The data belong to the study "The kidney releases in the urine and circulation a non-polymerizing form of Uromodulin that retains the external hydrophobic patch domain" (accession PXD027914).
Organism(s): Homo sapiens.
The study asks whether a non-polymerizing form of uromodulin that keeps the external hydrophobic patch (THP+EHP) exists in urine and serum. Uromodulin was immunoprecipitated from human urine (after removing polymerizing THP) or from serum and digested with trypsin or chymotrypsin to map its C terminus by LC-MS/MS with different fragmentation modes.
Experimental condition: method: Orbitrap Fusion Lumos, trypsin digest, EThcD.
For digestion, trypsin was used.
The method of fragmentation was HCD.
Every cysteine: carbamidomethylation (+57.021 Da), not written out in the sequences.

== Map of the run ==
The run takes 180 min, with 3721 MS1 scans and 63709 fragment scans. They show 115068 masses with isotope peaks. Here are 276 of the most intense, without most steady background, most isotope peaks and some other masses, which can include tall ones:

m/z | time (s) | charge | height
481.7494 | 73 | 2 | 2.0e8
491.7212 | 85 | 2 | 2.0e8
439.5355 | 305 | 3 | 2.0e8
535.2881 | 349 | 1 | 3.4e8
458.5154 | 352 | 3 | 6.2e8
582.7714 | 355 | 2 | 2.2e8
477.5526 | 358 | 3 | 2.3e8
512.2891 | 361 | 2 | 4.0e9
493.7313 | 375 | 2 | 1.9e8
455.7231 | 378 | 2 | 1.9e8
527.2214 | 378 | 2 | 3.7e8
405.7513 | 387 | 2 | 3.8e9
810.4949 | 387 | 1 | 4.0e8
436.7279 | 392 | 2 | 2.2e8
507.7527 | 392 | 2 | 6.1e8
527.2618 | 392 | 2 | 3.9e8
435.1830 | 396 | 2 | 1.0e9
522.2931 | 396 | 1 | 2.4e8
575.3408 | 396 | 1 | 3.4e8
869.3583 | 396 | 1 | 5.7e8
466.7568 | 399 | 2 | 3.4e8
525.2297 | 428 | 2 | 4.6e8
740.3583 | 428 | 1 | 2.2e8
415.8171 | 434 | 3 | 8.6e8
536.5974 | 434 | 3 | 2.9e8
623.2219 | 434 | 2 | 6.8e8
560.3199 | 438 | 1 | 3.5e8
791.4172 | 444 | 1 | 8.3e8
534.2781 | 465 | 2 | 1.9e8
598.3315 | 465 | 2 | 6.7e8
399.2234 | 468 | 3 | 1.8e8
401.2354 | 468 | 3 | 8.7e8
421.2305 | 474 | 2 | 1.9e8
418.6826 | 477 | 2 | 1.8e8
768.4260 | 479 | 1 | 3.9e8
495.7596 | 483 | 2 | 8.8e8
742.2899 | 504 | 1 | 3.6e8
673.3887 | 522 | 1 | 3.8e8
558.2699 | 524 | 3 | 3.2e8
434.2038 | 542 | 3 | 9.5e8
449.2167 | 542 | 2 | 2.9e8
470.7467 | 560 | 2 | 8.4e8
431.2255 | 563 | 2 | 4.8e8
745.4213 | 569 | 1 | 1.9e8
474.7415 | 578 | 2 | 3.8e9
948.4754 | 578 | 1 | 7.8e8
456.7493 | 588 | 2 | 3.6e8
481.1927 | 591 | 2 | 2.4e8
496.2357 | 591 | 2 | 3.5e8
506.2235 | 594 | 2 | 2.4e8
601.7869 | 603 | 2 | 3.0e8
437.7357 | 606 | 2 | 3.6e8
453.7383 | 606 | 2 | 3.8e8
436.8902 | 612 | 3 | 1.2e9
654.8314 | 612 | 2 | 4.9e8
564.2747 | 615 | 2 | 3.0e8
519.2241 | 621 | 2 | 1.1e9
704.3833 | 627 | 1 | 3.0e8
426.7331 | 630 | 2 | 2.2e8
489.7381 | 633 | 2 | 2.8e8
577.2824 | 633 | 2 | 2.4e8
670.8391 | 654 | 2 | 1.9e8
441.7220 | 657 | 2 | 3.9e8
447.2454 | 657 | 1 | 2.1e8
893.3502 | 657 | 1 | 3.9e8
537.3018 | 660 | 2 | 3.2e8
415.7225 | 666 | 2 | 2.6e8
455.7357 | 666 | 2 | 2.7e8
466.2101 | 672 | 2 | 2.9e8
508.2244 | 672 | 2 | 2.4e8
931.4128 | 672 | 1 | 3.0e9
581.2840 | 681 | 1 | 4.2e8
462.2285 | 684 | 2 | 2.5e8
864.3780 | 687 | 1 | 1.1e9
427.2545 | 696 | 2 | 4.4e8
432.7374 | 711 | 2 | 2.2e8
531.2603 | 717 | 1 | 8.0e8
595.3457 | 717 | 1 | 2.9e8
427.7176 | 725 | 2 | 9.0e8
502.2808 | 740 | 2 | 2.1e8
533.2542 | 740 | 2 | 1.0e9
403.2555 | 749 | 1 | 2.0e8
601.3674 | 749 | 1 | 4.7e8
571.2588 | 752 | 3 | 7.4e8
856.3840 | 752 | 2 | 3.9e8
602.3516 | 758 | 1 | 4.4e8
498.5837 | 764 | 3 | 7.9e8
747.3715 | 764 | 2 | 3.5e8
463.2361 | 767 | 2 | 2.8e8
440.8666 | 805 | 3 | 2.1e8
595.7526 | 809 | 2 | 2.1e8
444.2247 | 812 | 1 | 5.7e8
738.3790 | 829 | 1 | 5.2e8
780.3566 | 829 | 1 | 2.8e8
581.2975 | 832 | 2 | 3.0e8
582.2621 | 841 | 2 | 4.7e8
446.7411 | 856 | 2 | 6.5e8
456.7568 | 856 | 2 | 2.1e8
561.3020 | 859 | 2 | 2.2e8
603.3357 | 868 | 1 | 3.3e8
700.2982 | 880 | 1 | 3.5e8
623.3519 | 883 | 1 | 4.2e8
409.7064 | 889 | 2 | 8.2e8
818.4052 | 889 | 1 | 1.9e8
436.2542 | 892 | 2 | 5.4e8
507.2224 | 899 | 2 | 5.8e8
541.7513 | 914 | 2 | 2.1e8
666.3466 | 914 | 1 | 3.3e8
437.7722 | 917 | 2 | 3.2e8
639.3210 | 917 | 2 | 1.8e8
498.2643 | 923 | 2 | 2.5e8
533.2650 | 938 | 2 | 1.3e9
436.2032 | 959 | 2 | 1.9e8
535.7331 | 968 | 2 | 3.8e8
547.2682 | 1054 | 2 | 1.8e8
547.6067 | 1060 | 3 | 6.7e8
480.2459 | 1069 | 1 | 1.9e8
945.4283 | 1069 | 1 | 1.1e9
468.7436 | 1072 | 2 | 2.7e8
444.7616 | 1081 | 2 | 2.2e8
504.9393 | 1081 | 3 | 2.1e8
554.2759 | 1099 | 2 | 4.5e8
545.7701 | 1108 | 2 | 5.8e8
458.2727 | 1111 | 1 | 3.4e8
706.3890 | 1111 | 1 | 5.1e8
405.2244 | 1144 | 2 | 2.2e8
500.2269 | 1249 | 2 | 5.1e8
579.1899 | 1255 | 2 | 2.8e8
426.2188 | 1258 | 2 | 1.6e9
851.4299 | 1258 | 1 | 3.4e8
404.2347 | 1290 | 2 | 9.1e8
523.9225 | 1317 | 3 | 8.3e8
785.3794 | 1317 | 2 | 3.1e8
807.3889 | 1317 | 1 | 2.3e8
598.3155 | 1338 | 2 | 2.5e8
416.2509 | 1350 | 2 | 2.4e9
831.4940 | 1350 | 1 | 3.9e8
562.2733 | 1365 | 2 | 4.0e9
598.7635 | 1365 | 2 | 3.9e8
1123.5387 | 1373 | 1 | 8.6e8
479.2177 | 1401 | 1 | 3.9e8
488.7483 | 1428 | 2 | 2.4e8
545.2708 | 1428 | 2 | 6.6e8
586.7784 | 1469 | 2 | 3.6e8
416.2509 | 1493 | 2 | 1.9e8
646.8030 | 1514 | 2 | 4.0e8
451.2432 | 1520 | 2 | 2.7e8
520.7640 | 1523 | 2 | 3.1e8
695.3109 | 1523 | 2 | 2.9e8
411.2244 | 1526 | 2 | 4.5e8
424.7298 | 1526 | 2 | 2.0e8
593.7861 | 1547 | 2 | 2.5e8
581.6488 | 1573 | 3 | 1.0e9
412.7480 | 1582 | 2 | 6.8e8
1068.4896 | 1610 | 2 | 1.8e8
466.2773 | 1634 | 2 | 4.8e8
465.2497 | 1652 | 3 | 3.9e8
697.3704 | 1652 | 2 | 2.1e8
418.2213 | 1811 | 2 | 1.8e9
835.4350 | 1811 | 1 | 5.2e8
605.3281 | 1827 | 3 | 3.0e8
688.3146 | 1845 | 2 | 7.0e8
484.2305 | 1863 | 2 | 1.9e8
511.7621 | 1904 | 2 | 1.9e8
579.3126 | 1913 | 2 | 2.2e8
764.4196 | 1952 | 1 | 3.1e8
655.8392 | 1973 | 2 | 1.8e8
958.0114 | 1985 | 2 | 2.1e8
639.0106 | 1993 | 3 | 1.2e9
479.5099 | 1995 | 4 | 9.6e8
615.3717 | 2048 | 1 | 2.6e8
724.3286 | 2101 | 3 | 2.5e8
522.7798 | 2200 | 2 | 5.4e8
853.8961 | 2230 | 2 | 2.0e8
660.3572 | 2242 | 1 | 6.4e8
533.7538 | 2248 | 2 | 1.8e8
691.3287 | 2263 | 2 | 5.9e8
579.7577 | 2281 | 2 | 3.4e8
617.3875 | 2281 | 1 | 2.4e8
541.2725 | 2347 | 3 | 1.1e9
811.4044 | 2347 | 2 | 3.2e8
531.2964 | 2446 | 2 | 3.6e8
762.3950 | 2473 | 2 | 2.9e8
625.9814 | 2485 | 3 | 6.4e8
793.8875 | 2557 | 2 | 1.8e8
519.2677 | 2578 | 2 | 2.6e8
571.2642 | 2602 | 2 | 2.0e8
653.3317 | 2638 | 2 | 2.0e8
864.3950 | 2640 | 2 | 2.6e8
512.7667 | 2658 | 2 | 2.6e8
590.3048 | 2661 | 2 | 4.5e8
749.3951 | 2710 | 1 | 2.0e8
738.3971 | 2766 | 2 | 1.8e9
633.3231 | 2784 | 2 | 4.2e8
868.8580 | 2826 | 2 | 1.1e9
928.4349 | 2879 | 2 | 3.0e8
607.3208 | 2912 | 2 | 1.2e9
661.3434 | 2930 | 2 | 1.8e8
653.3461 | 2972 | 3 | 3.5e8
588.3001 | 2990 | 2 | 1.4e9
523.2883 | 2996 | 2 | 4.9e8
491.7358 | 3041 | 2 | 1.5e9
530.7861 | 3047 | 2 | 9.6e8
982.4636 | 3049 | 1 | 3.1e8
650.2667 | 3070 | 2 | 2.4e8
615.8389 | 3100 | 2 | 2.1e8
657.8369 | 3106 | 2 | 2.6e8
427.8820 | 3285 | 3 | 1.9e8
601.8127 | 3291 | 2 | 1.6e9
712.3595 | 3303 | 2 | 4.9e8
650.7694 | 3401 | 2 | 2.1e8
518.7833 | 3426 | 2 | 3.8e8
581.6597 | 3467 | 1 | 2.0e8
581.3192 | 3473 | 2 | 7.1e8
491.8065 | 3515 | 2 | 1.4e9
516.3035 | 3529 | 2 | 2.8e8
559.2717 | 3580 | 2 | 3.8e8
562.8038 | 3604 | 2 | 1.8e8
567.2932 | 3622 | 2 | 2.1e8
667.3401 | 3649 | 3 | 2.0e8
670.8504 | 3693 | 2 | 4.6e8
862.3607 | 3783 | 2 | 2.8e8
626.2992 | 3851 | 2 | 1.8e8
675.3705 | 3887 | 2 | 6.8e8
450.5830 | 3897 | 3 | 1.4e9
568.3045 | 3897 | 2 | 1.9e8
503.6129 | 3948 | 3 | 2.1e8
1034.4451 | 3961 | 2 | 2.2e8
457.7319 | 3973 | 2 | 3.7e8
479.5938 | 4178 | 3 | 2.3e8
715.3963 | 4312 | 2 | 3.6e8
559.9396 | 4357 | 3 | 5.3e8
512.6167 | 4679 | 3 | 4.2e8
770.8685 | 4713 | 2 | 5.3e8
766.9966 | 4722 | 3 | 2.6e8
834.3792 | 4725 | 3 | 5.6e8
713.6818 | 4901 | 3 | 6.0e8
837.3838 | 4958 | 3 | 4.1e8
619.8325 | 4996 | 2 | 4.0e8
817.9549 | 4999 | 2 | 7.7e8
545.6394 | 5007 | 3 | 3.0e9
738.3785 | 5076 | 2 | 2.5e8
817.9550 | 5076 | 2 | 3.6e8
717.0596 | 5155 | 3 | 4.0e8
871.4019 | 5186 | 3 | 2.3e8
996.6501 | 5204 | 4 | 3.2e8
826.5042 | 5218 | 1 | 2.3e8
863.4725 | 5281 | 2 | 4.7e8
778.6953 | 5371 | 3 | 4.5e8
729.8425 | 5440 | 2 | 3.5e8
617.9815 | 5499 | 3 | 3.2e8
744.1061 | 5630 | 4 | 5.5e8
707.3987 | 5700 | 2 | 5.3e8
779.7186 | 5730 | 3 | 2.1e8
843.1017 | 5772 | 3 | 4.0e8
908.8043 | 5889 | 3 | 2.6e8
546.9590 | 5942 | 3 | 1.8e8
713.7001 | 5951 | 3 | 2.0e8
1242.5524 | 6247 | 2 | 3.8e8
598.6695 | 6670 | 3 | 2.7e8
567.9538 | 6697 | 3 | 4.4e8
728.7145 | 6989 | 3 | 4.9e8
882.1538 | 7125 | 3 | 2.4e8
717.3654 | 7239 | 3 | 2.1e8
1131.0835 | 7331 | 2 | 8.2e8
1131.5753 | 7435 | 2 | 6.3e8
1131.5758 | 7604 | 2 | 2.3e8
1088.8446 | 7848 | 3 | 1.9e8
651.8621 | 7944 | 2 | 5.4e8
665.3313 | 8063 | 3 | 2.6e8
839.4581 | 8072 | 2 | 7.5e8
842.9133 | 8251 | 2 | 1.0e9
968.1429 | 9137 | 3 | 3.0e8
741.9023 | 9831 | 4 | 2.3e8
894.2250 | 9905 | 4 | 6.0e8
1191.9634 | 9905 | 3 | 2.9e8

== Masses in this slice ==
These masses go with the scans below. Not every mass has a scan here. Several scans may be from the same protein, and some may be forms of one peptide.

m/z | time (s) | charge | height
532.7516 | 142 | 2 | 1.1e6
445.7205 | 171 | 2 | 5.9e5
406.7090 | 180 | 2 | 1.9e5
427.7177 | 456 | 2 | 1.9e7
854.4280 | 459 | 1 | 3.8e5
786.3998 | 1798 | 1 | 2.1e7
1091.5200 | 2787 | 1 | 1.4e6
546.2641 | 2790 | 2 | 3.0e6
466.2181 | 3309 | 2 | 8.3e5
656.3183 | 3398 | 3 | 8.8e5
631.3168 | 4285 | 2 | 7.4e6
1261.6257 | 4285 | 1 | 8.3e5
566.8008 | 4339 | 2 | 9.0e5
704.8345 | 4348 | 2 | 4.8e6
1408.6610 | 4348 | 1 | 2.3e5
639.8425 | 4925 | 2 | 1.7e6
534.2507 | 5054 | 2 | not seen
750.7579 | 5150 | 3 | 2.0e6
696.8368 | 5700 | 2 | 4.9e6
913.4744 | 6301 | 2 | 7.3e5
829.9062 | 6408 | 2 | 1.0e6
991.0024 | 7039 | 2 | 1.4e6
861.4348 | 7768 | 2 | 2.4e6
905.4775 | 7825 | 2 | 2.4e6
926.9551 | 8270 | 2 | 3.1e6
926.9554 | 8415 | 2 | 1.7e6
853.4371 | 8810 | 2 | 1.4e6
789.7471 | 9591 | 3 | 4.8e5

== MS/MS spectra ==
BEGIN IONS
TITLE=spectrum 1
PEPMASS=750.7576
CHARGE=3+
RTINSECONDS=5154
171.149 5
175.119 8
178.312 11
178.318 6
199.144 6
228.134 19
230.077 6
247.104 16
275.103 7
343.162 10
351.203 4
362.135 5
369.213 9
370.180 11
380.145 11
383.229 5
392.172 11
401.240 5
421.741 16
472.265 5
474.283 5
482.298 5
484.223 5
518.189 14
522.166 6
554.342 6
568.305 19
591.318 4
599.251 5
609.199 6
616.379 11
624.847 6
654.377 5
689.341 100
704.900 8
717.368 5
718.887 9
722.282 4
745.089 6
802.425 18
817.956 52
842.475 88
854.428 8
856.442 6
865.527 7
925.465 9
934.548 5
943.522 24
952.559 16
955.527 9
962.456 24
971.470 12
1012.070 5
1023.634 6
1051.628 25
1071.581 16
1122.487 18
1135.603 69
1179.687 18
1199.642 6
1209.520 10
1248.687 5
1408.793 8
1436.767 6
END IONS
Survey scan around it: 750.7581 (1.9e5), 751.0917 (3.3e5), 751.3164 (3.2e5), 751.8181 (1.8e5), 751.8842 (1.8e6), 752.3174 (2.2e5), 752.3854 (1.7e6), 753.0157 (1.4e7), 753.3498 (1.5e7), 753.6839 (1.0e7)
Top hit: GAVLGRPTLSVQQTPEGSLLAR [99%]
Source protein: Receptor-type tyrosine-protein phosphatase S (PTPRS, Q13332)
Fragment annotation: y1 = 175.119, b3 = 228.134, internal-TLSV = 401.240, y8(2+) = 421.741, y9(2+) = 472.265, b6 = 554.342, y11-H2O(2+) = 591.318, y6 = 616.379, b13(2+) = 654.377, b14(2+) = 704.900, precursor-NH3(3+) = 745.089, b16(2+) = 817.956, y8 = 842.475, b9 = 865.527, b10-H2O = 934.548, y9 = 943.522, b10 = 952.559, y18(2+) = 955.527, y19(2+) = 1012.070, a11 = 1023.634, b11 = 1051.628, y10 = 1071.581, b12 = 1179.687, y11 = 1199.642, b14 = 1408.793

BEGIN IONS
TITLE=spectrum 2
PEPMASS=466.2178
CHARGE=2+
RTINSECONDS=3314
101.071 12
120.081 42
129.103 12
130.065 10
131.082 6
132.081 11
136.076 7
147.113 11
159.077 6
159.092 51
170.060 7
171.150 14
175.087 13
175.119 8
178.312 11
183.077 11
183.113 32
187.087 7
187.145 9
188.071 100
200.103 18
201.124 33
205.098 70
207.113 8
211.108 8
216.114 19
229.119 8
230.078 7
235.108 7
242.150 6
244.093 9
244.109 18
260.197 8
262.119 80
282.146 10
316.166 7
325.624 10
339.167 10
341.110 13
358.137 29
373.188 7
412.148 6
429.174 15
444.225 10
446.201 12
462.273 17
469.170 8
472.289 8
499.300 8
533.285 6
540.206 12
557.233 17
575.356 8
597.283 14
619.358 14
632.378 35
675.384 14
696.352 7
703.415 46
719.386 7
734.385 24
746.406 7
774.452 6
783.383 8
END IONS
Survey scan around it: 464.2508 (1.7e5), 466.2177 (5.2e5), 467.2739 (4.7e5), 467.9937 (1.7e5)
Top hit: AQNDQLGW [99%]
Source protein: Hyaluronidase-1 (HYAL1, Q12794)
Fragment annotation: immonium Q = 101.071, immonium W = 159.092, b2-NH3 = 183.077, y1-H2O = 187.087, b2 = 200.103, y1 = 205.098, y2-H2O = 244.109, y2 = 262.119, internal-QND = 358.137, b4-NH3 = 412.148, b4 = 429.174, b5-NH3 = 540.206, b5 = 557.233

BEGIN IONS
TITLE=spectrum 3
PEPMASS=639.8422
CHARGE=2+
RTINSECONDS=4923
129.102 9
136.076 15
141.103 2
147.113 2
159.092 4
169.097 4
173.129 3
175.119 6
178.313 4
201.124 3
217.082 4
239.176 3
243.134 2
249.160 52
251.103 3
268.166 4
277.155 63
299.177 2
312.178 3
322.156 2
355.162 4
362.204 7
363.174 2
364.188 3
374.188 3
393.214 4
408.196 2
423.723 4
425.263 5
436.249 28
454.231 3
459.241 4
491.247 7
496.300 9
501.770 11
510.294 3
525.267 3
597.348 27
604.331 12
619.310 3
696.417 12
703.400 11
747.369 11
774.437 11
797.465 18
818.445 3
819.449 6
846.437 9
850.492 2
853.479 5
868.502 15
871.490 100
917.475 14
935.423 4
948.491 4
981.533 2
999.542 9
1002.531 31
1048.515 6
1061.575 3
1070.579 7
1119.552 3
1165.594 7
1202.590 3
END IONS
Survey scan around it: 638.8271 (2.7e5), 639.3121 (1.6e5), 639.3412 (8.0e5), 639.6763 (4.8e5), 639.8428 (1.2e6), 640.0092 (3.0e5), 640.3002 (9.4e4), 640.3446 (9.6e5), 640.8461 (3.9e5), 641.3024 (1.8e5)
Top hit: IYMPAVLEGTGK [99%]
Source protein: Hyaluronidase-1 (HYAL1, Q12794)
Fragment annotation: y1-H2O = 129.102, immonium Y = 136.076, internal-PA-CO = 141.103, y1 = 147.113, internal-PA = 169.097, internal-LE = 243.134, a2 = 249.160, internal-PAV = 268.166, b2 = 277.155, y4 = 362.204, b3 = 408.196, y9(2+) = 436.249, y5 = 491.247, y10(2+) = 501.770, internal-PAVLE = 510.294, y6 = 604.331, y7 = 703.400, y8 = 774.437, y9-H2O = 853.479, y9 = 871.490, b8 = 917.475, y10 = 1002.531, y11 = 1165.594

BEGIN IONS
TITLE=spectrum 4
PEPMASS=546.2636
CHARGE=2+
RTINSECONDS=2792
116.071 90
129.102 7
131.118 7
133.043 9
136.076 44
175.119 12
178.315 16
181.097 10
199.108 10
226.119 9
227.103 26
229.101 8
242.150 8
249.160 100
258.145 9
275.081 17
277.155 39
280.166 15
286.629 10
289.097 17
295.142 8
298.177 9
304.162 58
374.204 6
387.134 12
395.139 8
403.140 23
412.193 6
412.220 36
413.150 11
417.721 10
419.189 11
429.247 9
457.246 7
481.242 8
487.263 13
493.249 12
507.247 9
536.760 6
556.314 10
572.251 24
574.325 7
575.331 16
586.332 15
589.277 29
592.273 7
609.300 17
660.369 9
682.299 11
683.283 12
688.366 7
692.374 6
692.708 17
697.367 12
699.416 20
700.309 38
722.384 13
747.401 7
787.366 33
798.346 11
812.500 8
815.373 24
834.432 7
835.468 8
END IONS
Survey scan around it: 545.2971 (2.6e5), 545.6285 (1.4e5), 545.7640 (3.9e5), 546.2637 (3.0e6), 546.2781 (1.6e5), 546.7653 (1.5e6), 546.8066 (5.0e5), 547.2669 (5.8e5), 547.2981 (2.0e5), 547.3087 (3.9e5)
Top hit: IYPTVNCQP [98%]
Source protein: Kininogen-1 (KNG1, P01042)
Fragment annotation: y1 = 116.071, immonium C(cam) = 133.043, immonium Y = 136.076, y2-H2O = 226.119, y2-NH3 = 227.103, a2 = 249.160, b2 = 277.155, internal-PTV-H2O = 280.166, internal-PTV = 298.177, b3 = 374.204, y3-NH3 = 387.134, internal-NCQ = 403.140, internal-PTVN = 412.220, b4-H2O = 457.246, b5-H2O = 556.314, internal-PTVNC = 572.251, b5 = 574.325, a6 = 660.369, b6 = 688.366, y6-H2O = 700.309, y7-NH3 = 798.346, y7 = 815.373

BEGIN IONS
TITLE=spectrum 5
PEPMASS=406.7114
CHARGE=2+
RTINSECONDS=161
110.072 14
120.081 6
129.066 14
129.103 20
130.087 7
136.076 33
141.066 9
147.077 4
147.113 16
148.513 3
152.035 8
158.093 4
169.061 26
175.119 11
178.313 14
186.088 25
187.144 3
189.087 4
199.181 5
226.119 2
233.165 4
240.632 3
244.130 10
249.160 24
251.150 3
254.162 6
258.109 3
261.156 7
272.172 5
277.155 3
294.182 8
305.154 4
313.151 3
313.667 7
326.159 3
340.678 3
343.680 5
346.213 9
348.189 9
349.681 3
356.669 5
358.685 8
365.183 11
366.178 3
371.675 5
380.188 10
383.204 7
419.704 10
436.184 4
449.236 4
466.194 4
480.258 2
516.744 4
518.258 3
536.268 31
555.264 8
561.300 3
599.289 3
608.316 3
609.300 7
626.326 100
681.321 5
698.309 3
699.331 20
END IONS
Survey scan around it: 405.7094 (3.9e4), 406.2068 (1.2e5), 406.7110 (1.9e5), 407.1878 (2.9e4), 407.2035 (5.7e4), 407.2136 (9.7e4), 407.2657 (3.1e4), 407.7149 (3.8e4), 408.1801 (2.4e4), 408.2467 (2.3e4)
Top hit: IYSTSNK [99%]
Source protein: Immunoglobulin lambda variable 7-43 (IGLV7-43, P04211)
Fragment annotation: y1-H2O = 129.103, y1-NH3 = 130.087, immonium Y = 136.076, y1 = 147.113, y2-NH3 = 244.130, a2 = 249.160, y2 = 261.156, b2 = 277.155, y3 = 348.189, y4 = 449.236, y5-H2O = 518.258, y5 = 536.268, y6-H2O = 681.321, y6 = 699.331

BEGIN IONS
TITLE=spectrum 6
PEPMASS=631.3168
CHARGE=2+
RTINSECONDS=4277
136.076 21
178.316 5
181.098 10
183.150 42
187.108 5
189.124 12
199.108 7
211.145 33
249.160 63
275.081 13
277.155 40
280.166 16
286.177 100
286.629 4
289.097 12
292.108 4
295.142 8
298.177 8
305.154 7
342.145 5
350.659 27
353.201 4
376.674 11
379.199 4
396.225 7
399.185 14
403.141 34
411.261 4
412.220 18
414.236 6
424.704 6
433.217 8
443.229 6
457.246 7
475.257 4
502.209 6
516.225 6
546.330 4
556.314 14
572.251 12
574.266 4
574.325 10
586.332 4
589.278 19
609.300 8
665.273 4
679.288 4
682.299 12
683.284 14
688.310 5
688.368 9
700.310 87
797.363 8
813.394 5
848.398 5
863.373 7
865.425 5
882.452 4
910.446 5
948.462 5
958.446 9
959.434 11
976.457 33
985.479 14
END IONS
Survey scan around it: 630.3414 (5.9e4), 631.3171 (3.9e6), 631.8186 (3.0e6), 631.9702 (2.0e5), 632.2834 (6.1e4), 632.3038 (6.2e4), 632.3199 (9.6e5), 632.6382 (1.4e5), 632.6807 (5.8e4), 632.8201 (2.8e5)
Compared with scan 4, the neutral mass is about 170.11 Da heavier. The peaks in common include scan 4's b2, b5 and b6. Moved by the same mass: scan 4's y1 to 286.177 (y3 here), y7 to 985.479 (y9 here).
Top hit: IYPTVNCQPLG [99%]
Source protein: Kininogen-1 (KNG1, P01042)
Fragment annotation: immonium Y = 136.076, internal-PT-H2O = 181.098, internal-PL-CO = 183.150, y2 = 189.124, internal-PT = 199.108, internal-PL = 211.145, a2 = 249.160, internal-NC = 275.081, b2 = 277.155, internal-PTV-H2O = 280.166, y3 = 286.177, internal-CQ = 289.097, internal-PTV = 298.177, y4-H2O = 396.225, internal-NCQ = 403.141, internal-PTVN = 412.220, y4 = 414.236, b4-H2O = 457.246, b4 = 475.257, internal-VNCQ = 502.209, a5 = 546.330, b5-H2O = 556.314, internal-PTVNC = 572.251, y5 = 574.266, b5 = 574.325, y6 = 688.310, b6 = 688.368, internal-PTVNCQ = 700.310, b7 = 848.398, a8 = 948.462, b8-H2O = 958.446, b8-NH3 = 959.434, b8 = 976.457, y9 = 985.479

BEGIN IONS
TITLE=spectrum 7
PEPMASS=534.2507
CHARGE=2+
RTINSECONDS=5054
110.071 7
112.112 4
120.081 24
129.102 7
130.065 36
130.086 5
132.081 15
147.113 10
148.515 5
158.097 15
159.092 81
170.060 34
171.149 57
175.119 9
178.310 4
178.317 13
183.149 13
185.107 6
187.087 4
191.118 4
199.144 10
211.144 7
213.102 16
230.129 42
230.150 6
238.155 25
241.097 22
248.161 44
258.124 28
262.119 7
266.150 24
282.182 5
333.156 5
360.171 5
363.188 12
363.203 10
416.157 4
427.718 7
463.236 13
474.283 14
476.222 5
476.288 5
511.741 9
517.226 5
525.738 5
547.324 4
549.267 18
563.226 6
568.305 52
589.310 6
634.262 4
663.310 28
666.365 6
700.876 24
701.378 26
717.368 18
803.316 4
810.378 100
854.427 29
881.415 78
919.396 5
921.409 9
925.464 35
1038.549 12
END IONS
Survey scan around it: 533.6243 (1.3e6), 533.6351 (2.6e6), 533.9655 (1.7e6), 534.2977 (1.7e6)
Top hit: WAFNWDTK [99%]
Source protein: Hyaluronidase-1 (HYAL1, Q12794)
Fragment annotation: immonium F = 120.081, y1-H2O = 129.102, y1-NH3 = 130.086, y1 = 147.113, immonium W = 159.092, a2 = 230.129, y2-H2O = 230.150, y2 = 248.161, b2 = 258.124, internal-FN = 262.119, internal-AFN = 333.156, y3 = 363.188, internal-NWD = 416.157, precursor-NH3(2+) = 525.738, y4 = 549.267, internal-FNWD = 563.226, y5 = 663.310, b6-NH3 = 803.316, y6 = 810.378, y7 = 881.415

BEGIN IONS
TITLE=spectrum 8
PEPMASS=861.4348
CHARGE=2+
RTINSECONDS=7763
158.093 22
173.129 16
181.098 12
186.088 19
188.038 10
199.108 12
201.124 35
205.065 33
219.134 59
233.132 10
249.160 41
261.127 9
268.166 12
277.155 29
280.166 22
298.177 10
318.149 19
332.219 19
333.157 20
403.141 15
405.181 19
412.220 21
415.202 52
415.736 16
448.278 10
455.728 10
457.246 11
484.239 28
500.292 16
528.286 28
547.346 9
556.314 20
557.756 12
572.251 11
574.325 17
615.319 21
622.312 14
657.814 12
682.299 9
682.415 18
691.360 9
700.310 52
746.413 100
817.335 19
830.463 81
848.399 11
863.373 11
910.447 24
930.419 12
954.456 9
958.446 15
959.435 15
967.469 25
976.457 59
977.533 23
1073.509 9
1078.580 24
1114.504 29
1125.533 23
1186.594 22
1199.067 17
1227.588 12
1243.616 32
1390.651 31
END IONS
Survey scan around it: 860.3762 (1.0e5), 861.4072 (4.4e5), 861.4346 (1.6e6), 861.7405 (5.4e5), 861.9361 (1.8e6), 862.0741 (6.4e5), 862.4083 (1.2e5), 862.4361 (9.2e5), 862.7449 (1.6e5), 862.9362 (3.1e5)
Against scan 6, this peptide measures about 460.24 Da heavier. Shared peaks include scan 6's b2, b5, b7 and b8. Moved by the same mass: scan 6's y3 to 746.413 (y7 here).
Top hit: IYPTVNCQPLGM(ox)ISL [99%]
Source protein: Kininogen-1 (KNG1, P01042)
Fragment annotation: y2-H2O = 201.124, y2 = 219.134, a2 = 249.160, internal-PLG = 268.166, b2 = 277.155, internal-PTV-H2O = 280.166, internal-PTV = 298.177, internal-LGM(ox) = 318.149, y3 = 332.219, internal-NCQ = 403.141, internal-GM(ox)IS = 405.181, internal-PTVN = 412.220, internal-PLGM(ox) = 415.202, b4-H2O = 457.246, internal-PLGM(ox)I = 528.286, b5-H2O = 556.314, internal-PTVNC = 572.251, b5 = 574.325, internal-PLGM(ox)IS = 615.319, y7-CH4SO = 682.415, internal-PTVNCQ = 700.310, y7 = 746.413, b7 = 848.399, b8-H2O = 958.446, b8-NH3 = 959.435, b8 = 976.457, b9 = 1073.509, b10 = 1186.594, b11 = 1243.616, b12 = 1390.651

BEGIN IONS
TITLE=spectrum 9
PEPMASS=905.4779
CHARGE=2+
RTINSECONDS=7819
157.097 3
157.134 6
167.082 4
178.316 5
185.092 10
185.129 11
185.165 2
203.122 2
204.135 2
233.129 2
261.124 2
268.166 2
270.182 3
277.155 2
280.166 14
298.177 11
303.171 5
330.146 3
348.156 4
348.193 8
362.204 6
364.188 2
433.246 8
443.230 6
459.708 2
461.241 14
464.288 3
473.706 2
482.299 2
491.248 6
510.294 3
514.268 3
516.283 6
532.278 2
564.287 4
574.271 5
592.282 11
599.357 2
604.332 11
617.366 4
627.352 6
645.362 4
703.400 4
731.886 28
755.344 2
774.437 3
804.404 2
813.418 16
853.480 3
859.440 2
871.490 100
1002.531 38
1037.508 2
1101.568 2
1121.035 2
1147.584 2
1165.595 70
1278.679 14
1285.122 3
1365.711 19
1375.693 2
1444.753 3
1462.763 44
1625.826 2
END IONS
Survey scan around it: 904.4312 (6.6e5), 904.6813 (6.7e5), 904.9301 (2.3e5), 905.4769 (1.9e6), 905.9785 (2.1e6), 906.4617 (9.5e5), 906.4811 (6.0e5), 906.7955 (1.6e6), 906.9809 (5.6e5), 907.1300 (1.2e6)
Relative to scan 3, the neutral mass is about 531.27 Da heavier. Shared peaks include scan 3's y4, y5, y6, y7, y8, y9, y10 and y11.
Top hit: ALYPSIYMPAVLEGTGK [99%]
Source protein: Hyaluronidase-1 (HYAL1, Q12794)
Fragment annotation: internal-PS-CO = 157.097, a2 = 157.134, internal-PS-H2O = 167.082, internal-PS = 185.092, b2 = 185.129, y2 = 204.135, internal-YP-CO = 233.129, internal-YP = 261.124, internal-PAV = 268.166, internal-LY = 277.155, internal-PSI-H2O = 280.166, internal-PSI = 298.177, internal-YPS-H2O = 330.146, internal-YPS = 348.156, b3 = 348.193, y4 = 362.204, internal-SIY = 364.188, internal-LYPS = 461.241, y5 = 491.248, internal-PAVLE = 510.294, b5-H2O = 514.268, b5 = 532.278, internal-PSIYM = 592.282, y6 = 604.332, a6 = 617.366, b6-H2O = 627.352, b6 = 645.362, y7 = 703.400, y14(2+) = 731.886, y8 = 774.437, y15(2+) = 813.418, y9-H2O = 853.480, y9 = 871.490, y10 = 1002.531, y11-H2O = 1147.584, y11 = 1165.595, y12 = 1278.679, y13 = 1365.711, y14-H2O = 1444.753, y14 = 1462.763, y15 = 1625.826

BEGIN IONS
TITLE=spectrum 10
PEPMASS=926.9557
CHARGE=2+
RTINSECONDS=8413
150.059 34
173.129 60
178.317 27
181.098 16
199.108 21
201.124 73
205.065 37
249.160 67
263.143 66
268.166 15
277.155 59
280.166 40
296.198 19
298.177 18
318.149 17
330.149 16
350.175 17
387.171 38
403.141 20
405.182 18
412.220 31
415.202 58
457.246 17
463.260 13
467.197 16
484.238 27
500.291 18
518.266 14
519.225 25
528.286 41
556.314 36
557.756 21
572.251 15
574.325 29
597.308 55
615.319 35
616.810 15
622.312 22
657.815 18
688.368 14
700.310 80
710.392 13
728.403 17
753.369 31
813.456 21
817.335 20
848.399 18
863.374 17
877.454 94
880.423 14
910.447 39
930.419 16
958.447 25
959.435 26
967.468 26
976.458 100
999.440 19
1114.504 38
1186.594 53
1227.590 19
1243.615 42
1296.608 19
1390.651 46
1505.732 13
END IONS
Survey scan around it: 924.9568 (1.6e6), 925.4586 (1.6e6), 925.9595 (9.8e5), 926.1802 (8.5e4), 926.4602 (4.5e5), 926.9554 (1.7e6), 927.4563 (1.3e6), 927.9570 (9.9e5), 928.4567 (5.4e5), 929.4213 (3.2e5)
Against scan 8, this peptide measures about 131.04 Da heavier. Recurring here: that scan's b2, b5, b7, b8, b10, b11 and b12. Shifted by that mass: that scan's y2 to 350.175 (y3 here), y3 to 463.260 (y4 here), y7 to 877.454 (y8 here).
Top hit: IYPTVNCQPLGM(ox)ISLM [99%]
Source protein: Kininogen-1 (KNG1, P01042)
Fragment annotation: y1 = 150.059, a2 = 249.160, y2 = 263.143, internal-PLG = 268.166, b2 = 277.155, internal-PTV-H2O = 280.166, internal-PTV = 298.177, internal-LGM(ox) = 318.149, y3 = 350.175, internal-NCQ = 403.141, internal-GM(ox)IS = 405.182, internal-PTVN = 412.220, internal-PLGM(ox) = 415.202, b4-H2O = 457.246, y4 = 463.260, internal-PLGM(ox)I = 528.286, b5-H2O = 556.314, internal-PTVNC = 572.251, b5 = 574.325, internal-PLGM(ox)IS = 615.319, b6 = 688.368, internal-PTVNCQ = 700.310, y8-CH4SO = 813.456, b7 = 848.399, y8 = 877.454, b8-H2O = 958.447, b8-NH3 = 959.435, b8 = 976.458, b10 = 1186.594, b11 = 1243.615, b12 = 1390.651

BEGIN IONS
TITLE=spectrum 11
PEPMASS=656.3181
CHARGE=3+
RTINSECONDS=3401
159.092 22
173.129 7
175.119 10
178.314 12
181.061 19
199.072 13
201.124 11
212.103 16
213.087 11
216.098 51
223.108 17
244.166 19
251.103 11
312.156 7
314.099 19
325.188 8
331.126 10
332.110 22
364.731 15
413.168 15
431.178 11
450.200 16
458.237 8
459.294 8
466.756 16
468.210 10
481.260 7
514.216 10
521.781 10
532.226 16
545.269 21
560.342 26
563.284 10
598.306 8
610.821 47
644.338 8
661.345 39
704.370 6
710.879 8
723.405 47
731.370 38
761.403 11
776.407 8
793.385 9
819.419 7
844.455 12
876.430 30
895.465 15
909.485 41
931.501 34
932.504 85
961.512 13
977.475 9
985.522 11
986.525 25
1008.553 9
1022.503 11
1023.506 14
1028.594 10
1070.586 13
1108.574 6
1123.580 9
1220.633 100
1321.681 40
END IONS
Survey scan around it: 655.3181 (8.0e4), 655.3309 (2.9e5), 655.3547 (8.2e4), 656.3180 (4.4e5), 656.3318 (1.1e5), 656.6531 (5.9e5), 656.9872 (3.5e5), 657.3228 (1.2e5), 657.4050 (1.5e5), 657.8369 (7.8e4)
Top hit: SQN(deam)DTVTPDVWYTSKPK [99%]
Source protein: Plasma alpha-L-fucosidase (FUCA2, Q9BTY2)
Fragment annotation: immonium W = 159.092, internal-TV-CO = 173.129, b2-NH3 = 199.072, internal-TV = 201.124, internal-PD = 213.087, b2 = 216.098, y2 = 244.166, internal-PDV = 312.156, b3-NH3 = 314.099, b3 = 331.126, internal-N(deam)DT = 332.110, internal-N(deam)DTV = 431.178, y4 = 459.294, y5 = 560.342, y10(2+) = 610.821, y11(2+) = 661.345, y12(2+) = 710.879, y6 = 723.405, y13(2+) = 761.403, y15(2+) = 876.430, y7 = 909.485, y8 = 1008.553, y9 = 1123.580, y10 = 1220.633, y11 = 1321.681

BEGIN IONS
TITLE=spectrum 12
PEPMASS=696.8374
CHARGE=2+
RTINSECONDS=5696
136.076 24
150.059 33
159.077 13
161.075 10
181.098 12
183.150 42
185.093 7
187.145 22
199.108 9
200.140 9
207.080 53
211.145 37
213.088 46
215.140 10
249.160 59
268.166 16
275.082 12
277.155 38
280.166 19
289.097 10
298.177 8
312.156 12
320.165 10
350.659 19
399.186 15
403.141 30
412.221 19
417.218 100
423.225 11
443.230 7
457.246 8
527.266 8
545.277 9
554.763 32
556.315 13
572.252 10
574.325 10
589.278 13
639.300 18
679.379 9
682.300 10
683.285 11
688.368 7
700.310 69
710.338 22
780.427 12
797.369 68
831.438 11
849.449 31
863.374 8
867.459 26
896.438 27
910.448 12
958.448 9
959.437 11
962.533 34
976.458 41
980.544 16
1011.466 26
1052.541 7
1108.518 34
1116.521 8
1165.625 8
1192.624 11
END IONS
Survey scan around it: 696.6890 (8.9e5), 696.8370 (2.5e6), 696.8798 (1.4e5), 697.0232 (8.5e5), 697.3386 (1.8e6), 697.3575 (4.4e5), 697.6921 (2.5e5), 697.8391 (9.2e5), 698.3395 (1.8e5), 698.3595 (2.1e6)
Against scan 6, this peptide measures about 131.04 Da heavier. The peaks in common include that scan's b2, b5, b6 and b8. Moved by the same mass: that scan's y2 to 320.165 (y3 here), y3 to 417.218 (y4 here), y4 to 545.277 (y5 here), y9 to 1116.521 (y10 here).
Top hit: IYPTVNCQPLGM [99%]
Source protein: Kininogen-1 (KNG1, P01042)
Fragment annotation: immonium Y = 136.076, y1 = 150.059, y2 = 207.080, a2 = 249.160, internal-PLG = 268.166, b2 = 277.155, internal-PTV-H2O = 280.166, internal-PTV = 298.177, y3 = 320.165, internal-NCQ = 403.141, internal-PTVN = 412.221, y4 = 417.218, b4-H2O = 457.246, y5 = 545.277, b5-H2O = 556.315, internal-PTVNC = 572.252, b5 = 574.325, b6 = 688.368, internal-PTVNCQ = 700.310, b8-H2O = 958.448, b8-NH3 = 959.437, b8 = 976.458, y10 = 1116.521

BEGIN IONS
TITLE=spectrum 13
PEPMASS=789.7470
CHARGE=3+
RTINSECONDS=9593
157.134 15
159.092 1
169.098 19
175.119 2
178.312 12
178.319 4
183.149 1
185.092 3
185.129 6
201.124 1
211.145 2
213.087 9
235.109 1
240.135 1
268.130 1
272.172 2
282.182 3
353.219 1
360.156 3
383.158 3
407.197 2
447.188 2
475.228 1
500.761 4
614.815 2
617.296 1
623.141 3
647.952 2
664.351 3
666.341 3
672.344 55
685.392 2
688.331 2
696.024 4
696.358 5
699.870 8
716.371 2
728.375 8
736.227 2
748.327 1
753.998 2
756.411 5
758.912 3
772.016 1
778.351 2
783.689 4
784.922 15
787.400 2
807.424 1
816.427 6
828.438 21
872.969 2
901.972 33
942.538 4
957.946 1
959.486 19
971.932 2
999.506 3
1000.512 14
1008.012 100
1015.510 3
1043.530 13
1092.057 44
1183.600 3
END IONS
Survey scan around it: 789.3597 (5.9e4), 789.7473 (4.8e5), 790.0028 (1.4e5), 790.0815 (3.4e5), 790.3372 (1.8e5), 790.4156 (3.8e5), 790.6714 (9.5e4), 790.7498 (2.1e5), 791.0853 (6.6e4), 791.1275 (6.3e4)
Top hit: AIPAPDFSGLAVIDWEAWRPR [99%]
Source protein: Hyaluronidase-1 (HYAL1, Q12794)
Fragment annotation: a2 = 157.134, immonium W = 159.092, internal-PA = 169.098, y1 = 175.119, internal-IP-CO = 183.149, internal-PD-CO = 185.092, b2 = 185.129, internal-IP = 211.145, internal-PD = 213.087, internal-FS = 235.109, y2 = 272.172, b3 = 282.182, b4 = 353.219, internal-PDF = 360.156, internal-PDFS = 447.188, y7(2+) = 500.761, y9(2+) = 614.815, internal-PDFSGL = 617.296, y10(2+) = 664.351, y5 = 685.392, y18(3+) = 696.024, y18(3+) isotope = 696.358, y11(2+) = 699.870, y19(3+) = 728.375, y12(2+) = 756.411, y13(2+) = 784.922, y14(2+) = 828.438, y15(2+) = 901.972, y16(2+) = 959.486, y17-NH3(2+) = 999.506, y7 = 1000.512, y17(2+) = 1008.012, y18(2+) = 1043.530, y19(2+) = 1092.057

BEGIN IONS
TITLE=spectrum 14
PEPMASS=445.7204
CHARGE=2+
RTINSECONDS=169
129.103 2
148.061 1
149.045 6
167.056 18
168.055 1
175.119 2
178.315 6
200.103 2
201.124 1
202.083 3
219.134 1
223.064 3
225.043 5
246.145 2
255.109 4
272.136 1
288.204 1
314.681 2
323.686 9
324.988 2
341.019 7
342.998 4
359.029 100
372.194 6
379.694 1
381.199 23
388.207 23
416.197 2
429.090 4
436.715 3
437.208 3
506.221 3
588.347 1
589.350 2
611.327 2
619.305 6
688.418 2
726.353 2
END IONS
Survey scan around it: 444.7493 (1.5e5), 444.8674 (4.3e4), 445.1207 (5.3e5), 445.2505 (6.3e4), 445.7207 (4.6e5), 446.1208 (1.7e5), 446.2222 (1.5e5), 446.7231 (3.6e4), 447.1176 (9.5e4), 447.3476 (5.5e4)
Top hit: unknown

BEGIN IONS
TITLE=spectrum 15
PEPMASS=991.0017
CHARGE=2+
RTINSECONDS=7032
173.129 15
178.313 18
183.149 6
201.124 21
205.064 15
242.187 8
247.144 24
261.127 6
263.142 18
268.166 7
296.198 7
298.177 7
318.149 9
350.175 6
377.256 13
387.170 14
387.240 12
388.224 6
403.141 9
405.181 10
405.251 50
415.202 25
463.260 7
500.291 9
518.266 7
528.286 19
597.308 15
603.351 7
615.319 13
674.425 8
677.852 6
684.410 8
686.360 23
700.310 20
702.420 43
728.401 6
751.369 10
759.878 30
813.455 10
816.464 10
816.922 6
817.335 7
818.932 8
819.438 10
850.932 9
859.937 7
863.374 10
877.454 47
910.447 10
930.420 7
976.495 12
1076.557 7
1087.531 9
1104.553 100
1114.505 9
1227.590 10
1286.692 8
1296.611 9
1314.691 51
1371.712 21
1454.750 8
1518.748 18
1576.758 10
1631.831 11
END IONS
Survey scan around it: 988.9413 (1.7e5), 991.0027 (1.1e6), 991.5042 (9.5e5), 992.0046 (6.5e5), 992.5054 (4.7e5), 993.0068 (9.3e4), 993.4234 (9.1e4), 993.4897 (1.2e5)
Compared with scan 10, this peptide measures about 128.09 Da heavier. Shared peaks include that scan's y2, y3, y4 and y8. Moved by the same mass: that scan's b2 to 405.251 (b3 here), b5 to 702.420 (b6 here), b6 to 816.464 (b7 here), b7 to 976.495 (b8 here), b8 to 1104.553 (b9 here).
Top hit: KIYPTVNCQPLGM(ox)ISLM [99%]
Source protein: Kininogen-1 (KNG1, P01042)
Fragment annotation: internal-TV-CO = 173.129, internal-TV = 201.124, internal-GM(ox) = 205.064, b2 = 242.187, internal-M(ox)I = 261.127, y2 = 263.142, internal-PLG = 268.166, internal-PTV = 298.177, internal-LGM(ox) = 318.149, y3 = 350.175, a3 = 377.256, b3-H2O = 387.240, b3-NH3 = 388.224, internal-NCQ = 403.141, internal-GM(ox)IS = 405.181, b3 = 405.251, internal-PLGM(ox) = 415.202, y4 = 463.260, internal-PLGM(ox)I = 528.286, b5 = 603.351, internal-PLGM(ox)IS = 615.319, a6 = 674.425, b12-NH3(2+) = 677.852, b6-H2O = 684.410, b12(2+) = 686.360, internal-PTVNCQ = 700.310, b6 = 702.420, b13-NH3(2+) = 751.369, b13(2+) = 759.878, y8-CH4SO = 813.455, b7 = 816.464, b15-H2O(2+) = 850.932, b15(2+) = 859.937, y8 = 877.454, b8 = 976.495, a9 = 1076.557, b9-NH3 = 1087.531, b9 = 1104.553, a11 = 1286.692, b11 = 1314.691, b12 = 1371.712, b13-CH4SO = 1454.750, b13 = 1518.748, y14 = 1576.758, b14 = 1631.831

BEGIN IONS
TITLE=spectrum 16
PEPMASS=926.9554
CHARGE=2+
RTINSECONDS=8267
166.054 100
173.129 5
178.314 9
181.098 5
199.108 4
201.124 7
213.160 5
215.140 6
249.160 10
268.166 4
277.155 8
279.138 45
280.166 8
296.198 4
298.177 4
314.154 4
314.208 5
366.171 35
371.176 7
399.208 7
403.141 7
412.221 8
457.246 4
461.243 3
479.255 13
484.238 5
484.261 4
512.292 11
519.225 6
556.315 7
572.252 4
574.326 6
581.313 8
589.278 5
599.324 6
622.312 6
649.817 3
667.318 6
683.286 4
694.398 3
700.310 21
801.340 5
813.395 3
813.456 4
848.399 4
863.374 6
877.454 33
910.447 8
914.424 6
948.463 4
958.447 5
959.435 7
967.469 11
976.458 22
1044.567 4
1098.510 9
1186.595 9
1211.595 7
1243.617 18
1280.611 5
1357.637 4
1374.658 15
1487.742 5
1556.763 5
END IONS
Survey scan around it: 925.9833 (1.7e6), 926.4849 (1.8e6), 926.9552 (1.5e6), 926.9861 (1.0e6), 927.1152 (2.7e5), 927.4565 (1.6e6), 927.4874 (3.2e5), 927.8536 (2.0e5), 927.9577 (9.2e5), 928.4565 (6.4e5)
Same precursor as scan 10, but 2 min earlier. A modification may sit on another residue here, which would move the fragments between the two sites. Shared peaks include that scan's b2, b5, b7, b8, b10, b11 and y8.
Top hit: IYPTVNCQPLGMISLM(ox) [99%]
Source protein: Kininogen-1 (KNG1, P01042)
Fragment annotation: y1 = 166.054, internal-TV-CO = 173.129, internal-PT-H2O = 181.098, internal-PT = 199.108, internal-TV = 201.124, y2-CH4SO = 215.140, a2 = 249.160, internal-PLG = 268.166, b2 = 277.155, y2 = 279.138, internal-PTV-H2O = 280.166, internal-ISL-H2O = 296.198, internal-PTV = 298.177, internal-ISL = 314.208, y3 = 366.171, internal-PLGM = 399.208, internal-NCQ = 403.141, internal-PTVN = 412.221, b4-H2O = 457.246, y4-H2O = 461.243, y4 = 479.255, internal-PLGMI = 512.292, b5-H2O = 556.315, internal-PTVNC = 572.252, b5 = 574.326, internal-PLGMIS = 599.324, y6 = 667.318, internal-PTVNCQ = 700.310, y8-CH4SO = 813.456, b7 = 848.399, y8 = 877.454, a8 = 948.463, b8-H2O = 958.447, b8-NH3 = 959.435, b8 = 976.458, b10 = 1186.595, b11 = 1243.617, b12-NH3 = 1357.637, b12 = 1374.658, b13 = 1487.742, b14-H2O = 1556.763

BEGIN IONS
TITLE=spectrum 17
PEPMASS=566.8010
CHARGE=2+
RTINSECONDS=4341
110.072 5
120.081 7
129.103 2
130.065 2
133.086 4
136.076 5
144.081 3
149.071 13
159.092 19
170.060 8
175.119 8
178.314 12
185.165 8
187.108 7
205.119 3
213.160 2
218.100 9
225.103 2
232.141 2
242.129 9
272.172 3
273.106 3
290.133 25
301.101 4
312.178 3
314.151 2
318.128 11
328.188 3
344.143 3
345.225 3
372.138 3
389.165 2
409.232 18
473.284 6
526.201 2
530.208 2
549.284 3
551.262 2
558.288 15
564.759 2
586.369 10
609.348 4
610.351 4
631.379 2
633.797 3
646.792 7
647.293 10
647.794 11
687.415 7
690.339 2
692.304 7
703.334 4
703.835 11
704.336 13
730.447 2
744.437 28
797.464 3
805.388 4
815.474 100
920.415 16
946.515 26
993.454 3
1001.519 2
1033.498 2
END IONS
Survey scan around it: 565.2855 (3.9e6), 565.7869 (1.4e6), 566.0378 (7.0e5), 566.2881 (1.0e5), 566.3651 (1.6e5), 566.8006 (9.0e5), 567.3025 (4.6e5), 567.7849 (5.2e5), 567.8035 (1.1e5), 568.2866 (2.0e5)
Top hit: WMAGTLQLGR [99%]
Source protein: Hyaluronidase-1 (HYAL1, Q12794)
Fragment annotation: immonium W = 159.092, y1 = 175.119, y2 = 232.141, a2 = 290.133, b2 = 318.128, y3 = 345.225, b3 = 389.165, y4 = 473.284, precursor-NH3(2+) = 558.288, y5 = 586.369, y6 = 687.415, y7 = 744.437, y8-H2O = 797.464, y8 = 815.474, y9 = 946.515

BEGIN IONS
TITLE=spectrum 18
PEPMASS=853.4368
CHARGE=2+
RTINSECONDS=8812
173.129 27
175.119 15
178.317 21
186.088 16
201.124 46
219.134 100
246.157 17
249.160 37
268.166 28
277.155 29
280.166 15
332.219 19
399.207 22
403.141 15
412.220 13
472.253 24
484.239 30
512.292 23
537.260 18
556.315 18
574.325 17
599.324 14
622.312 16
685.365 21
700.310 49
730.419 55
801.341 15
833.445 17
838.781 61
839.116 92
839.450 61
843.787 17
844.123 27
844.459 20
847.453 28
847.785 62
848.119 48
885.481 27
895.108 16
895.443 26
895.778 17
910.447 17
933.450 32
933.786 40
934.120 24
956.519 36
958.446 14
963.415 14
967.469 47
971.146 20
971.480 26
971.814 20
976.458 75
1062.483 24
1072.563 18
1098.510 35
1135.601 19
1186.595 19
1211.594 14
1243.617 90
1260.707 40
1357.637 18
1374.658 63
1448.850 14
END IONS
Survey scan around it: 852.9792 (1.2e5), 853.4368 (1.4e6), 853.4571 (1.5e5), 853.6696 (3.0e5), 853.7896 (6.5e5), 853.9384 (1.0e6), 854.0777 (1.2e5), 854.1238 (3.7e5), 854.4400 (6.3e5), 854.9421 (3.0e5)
Relative to scan 8, this peptide measures about 16.00 Da lighter. Recurring here: scan 8's b2, b5, b8, b10, b11, y2 and y3. Moved by the same mass: that scan's b12 to 1374.658, y7 to 730.419.
Top hit: IYPTVNCQPLGMISL [99%]
Source protein: Kininogen-1 (KNG1, P01042)
Fragment annotation: y2-H2O = 201.124, y2 = 219.134, a2 = 249.160, internal-PLG = 268.166, b2 = 277.155, y3 = 332.219, internal-PLGM = 399.207, internal-NCQ = 403.141, internal-PTVN = 412.220, internal-PLGMI = 512.292, b5-H2O = 556.315, b5 = 574.325, internal-PLGMIS = 599.324, internal-PTVNCQ = 700.310, y7 = 730.419, b8-H2O = 958.446, b8 = 976.458, b10 = 1186.595, b11 = 1243.617, b12-NH3 = 1357.637, b12 = 1374.658

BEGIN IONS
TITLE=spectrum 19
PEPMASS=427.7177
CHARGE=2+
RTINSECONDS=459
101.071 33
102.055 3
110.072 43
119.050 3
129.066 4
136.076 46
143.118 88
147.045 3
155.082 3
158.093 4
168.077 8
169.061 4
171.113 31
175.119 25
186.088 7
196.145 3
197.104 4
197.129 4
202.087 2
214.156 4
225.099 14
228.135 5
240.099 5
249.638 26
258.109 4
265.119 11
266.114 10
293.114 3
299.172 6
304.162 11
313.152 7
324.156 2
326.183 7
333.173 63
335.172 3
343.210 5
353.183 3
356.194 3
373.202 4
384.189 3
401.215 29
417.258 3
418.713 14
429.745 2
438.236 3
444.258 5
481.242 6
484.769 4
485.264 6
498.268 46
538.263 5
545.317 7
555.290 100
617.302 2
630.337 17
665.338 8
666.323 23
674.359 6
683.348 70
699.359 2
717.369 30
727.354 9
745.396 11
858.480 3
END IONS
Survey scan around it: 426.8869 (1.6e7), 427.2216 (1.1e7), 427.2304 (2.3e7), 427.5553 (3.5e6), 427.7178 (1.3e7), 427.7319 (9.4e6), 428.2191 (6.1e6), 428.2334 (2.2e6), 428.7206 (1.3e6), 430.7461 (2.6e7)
Top hit: HSWTPAR [99%]
Source protein: Immunoglobulin lambda variable 7-43 (IGLV7-43, P04211) (or a close relative)
Fragment annotation: immonium H = 110.072, y1-NH3 = 158.093, y1 = 175.119, a2 = 197.104, b2 = 225.099, y3-NH3 = 326.183, y3 = 343.210, precursor-H2O(2+) = 418.713, y4 = 444.258, y5 = 630.337, y6-H2O = 699.359, y6 = 717.369

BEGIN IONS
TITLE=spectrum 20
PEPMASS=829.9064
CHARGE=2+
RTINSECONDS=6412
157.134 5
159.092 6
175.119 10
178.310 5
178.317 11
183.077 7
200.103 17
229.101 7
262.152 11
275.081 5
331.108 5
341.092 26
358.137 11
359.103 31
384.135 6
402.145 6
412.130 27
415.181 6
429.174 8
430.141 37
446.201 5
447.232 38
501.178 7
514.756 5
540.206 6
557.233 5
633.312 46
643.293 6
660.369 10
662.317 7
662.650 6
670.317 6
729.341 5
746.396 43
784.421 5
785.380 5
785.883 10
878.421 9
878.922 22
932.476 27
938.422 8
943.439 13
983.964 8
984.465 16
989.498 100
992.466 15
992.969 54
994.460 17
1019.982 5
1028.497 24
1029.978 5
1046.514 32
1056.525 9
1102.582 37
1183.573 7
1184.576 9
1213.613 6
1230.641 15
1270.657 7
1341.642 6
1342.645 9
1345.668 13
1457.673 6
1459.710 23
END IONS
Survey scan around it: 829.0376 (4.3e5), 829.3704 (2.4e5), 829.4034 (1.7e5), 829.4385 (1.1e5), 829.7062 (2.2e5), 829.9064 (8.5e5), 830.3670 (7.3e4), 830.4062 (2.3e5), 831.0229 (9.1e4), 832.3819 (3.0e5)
Compared with scan 2, this peptide measures about 727.38 Da heavier. Recurring here: scan 2's b2, b4 and b5. Moved by the same mass: scan 2's y1 to 932.476 (y7 here), y2 to 989.498 (y8 here).
Top hit: AQNDQLGWLWGQSR [99%]
Source protein: Hyaluronidase-1 (HYAL1, Q12794)
Fragment annotation: immonium W = 159.092, y1 = 175.119, b2-NH3 = 183.077, b2 = 200.103, y2 = 262.152, internal-QND = 358.137, b4 = 429.174, y4 = 447.232, b5-NH3 = 540.206, b5 = 557.233, y5 = 633.312, b6 = 670.317, y6 = 746.396, y13-H2O(2+) = 785.380, y13-NH3(2+) = 785.883, y7 = 932.476, y8 = 989.498, y9 = 1102.582, y10-NH3 = 1213.613, y10 = 1230.641, y11 = 1345.668, y12 = 1459.710

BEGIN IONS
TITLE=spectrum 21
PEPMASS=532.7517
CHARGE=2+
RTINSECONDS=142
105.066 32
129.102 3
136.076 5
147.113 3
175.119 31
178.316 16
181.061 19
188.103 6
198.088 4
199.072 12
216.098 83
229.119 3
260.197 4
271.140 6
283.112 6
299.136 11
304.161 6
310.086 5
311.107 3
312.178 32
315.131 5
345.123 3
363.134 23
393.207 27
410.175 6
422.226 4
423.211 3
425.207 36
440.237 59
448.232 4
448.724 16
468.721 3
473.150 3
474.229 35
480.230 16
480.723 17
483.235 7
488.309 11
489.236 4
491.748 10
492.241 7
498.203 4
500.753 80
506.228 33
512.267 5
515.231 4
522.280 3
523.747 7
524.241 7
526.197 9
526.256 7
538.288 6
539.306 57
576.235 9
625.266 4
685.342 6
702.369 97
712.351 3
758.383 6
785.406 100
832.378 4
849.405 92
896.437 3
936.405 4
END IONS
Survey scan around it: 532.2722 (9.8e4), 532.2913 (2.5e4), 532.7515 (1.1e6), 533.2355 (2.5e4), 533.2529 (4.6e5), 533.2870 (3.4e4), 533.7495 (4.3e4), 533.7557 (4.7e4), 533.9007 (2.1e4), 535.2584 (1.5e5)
Top hit: SQM(ox)YVQHR [99%]
Source protein: Hyaluronidase-1 (HYAL1, Q12794)
Fragment annotation: immonium Y = 136.076, y1 = 175.119, a2 = 188.103, b2-H2O = 198.088, b2-NH3 = 199.072, b2 = 216.098, internal-M(ox)Y-CO = 283.112, b3-CH4SO = 299.136, internal-M(ox)Y = 311.107, y2 = 312.178, b3-H2O = 345.123, b3 = 363.134, y6-CH4SO(2+) = 393.207, internal-M(ox)YV = 410.175, y3-H2O = 422.226, y3-NH3 = 423.211, y6(2+) = 425.207, y3 = 440.237, y7-NH3(2+) = 480.723, y7(2+) = 489.236, a4 = 498.203, precursor-CH4SO(2+) = 500.753, y4-NH3 = 522.280, precursor-H2O(2+) = 523.747, precursor-NH3(2+) = 524.241, b4 = 526.197, y4 = 539.306, b5 = 625.266, y5-NH3 = 685.342, y5 = 702.369, y6-CH4SO = 785.406, y6-NH3 = 832.378, y6 = 849.405

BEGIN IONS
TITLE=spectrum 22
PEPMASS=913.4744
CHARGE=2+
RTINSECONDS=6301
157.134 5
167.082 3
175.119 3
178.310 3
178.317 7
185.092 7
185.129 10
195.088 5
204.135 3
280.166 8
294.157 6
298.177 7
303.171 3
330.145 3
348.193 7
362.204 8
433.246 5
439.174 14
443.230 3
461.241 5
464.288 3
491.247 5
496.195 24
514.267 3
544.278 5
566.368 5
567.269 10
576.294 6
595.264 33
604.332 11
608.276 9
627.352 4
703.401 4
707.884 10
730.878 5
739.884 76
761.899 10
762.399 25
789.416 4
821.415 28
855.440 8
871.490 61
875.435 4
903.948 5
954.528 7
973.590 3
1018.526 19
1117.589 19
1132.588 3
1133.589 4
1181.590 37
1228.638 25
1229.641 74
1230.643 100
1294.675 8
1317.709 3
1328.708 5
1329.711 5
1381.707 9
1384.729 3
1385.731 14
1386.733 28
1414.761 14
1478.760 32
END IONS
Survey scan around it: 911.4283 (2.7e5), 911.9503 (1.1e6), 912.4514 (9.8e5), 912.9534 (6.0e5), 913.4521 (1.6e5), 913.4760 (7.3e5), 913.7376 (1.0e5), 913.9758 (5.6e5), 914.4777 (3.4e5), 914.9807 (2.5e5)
Against scan 9, the neutral mass is about 15.99 Da heavier. The peaks in common include that scan's b2, b3, y2, y4, y5, y6, y7 and y9. Moved by the same mass: that scan's y10 to 1018.526, y11 to 1181.590, y12 to 1294.675, y13 to 1381.707, y14 to 1478.760.
Top hit: ALYPSIYM(ox)PAVLEGTGK [99%]
Source protein: Hyaluronidase-1 (HYAL1, Q12794)
Fragment annotation: a2 = 157.134, b2 = 185.129, y2 = 204.135, internal-PSI-H2O = 280.166, internal-PSI = 298.177, b3 = 348.193, y4 = 362.204, internal-LYPS = 461.241, y5 = 491.247, b5-H2O = 514.267, y6 = 604.332, internal-PSIYM(ox) = 608.276, b6-H2O = 627.352, y7 = 703.401, y14-CH4SO(2+) = 707.884, y14-H2O(2+) = 730.878, y14(2+) = 739.884, y15-CH4SO(2+) = 789.416, y15(2+) = 821.415, y9 = 871.490, y10-CH4SO = 954.528, y10 = 1018.526, y11-CH4SO = 1117.589, y11 = 1181.590, y12 = 1294.675, y13-CH4SO = 1317.709, y13 = 1381.707, y14-CH4SO = 1414.761, y14 = 1478.760

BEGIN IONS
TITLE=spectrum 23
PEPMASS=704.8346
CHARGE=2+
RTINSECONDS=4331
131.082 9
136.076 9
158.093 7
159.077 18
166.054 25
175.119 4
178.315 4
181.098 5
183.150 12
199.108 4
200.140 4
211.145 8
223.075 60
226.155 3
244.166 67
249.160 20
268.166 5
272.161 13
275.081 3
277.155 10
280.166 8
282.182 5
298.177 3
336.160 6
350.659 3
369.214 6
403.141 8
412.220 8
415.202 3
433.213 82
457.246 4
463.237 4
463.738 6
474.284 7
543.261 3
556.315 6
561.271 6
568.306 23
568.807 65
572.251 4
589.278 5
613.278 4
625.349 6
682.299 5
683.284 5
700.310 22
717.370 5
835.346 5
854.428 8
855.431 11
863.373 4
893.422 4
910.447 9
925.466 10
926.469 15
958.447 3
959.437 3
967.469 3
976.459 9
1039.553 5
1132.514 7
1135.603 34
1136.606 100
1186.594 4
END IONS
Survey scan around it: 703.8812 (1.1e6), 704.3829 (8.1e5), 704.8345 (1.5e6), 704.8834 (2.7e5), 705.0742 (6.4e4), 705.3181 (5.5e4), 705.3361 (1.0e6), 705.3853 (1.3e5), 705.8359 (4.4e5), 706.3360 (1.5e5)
Relative to scan 12, the neutral mass is about 15.99 Da heavier. Shared peaks include that scan's b2 and b8. Shifted by that mass: scan 12's y1 to 166.054, y2 to 223.075, y3 to 336.160, y4 to 433.213, y5 to 561.271.
Top hit: IYPTVNCQPLGM(ox) [99%]
Source protein: Kininogen-1 (KNG1, P01042)
Fragment annotation: immonium Y = 136.076, y2-CH4SO = 159.077, y1 = 166.054, y2 = 223.075, a2 = 249.160, internal-PLG = 268.166, y3-CH4SO = 272.161, b2 = 277.155, internal-PTV-H2O = 280.166, internal-PTV = 298.177, y3 = 336.160, y4-CH4SO = 369.214, internal-NCQ = 403.141, internal-PTVN = 412.220, y4-H2O = 415.202, y4 = 433.213, b4-H2O = 457.246, b5-H2O = 556.315, y5 = 561.271, internal-PTVNC = 572.251, internal-PTVNCQ = 700.310, y7 = 835.346, b8-H2O = 958.447, b8-NH3 = 959.437, b8 = 976.459, y10 = 1132.514, b10 = 1186.594

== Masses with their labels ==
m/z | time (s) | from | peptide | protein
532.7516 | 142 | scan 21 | SQM(ox)YVQHR | HYAL1
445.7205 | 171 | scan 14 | unassigned | -
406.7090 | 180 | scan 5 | IYSTSNK | IGLV7-43
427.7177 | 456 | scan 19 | HSWTPAR | IGLV7-43 (or a close relative)
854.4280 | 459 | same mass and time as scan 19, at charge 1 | HSWTPAR | IGLV7-43 (or a close relative)
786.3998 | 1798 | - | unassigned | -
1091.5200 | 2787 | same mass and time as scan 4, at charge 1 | IYPTVNCQP | KNG1
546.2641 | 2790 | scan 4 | IYPTVNCQP | KNG1
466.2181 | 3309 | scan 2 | AQNDQLGW | HYAL1
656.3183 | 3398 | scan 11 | SQN(deam)DTVTPDVWYTSKPK | FUCA2
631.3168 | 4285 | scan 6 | IYPTVNCQPLG | KNG1
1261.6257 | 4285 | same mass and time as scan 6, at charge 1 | IYPTVNCQPLG | KNG1
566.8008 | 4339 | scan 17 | WMAGTLQLGR | HYAL1
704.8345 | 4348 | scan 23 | IYPTVNCQPLGM(ox) | KNG1
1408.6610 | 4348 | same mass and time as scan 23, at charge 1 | IYPTVNCQPLGM(ox) | KNG1
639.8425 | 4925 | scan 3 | IYMPAVLEGTGK | HYAL1
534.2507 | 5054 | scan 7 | WAFNWDTK | HYAL1
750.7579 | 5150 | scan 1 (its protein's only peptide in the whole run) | GAVLGRPTLSVQQTPEGSLLAR | PTPRS (rests on one peptide)
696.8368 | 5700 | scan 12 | IYPTVNCQPLGM | KNG1
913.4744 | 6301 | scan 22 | ALYPSIYM(ox)PAVLEGTGK | HYAL1
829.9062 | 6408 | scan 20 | AQNDQLGWLWGQSR | HYAL1
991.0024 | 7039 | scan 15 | KIYPTVNCQPLGM(ox)ISLM | KNG1
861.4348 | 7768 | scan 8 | IYPTVNCQPLGM(ox)ISL | KNG1
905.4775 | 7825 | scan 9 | ALYPSIYMPAVLEGTGK | HYAL1
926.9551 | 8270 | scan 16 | IYPTVNCQPLGMISLM(ox) | KNG1
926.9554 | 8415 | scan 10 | IYPTVNCQPLGM(ox)ISLM | KNG1
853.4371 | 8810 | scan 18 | IYPTVNCQPLGMISL | KNG1
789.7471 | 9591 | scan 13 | AIPAPDFSGLAVIDWEAWRPR | HYAL1

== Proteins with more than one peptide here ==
- Scans 2, 3, 7, 9, 13, 17, 20, 21 and 22: 8 peptides of Hyaluronidase-1 (HYAL1, Q12794). These scans cover residues 116-144, 182-191 and 227-265 of its 435 residues.
- Scans 4, 6, 8, 10, 12, 15, 16, 18 and 23: 6 peptides of Kininogen-1 (KNG1, P01042). These scans cover residues 363-379 of its 644 residues.
- Scans 5 and 19: 2 peptides of Immunoglobulin lambda variable 7-43 (IGLV7-43, P04211). These scans cover residues 69-82 of its 117 residues. 1 of the peptides could also come from a close relative.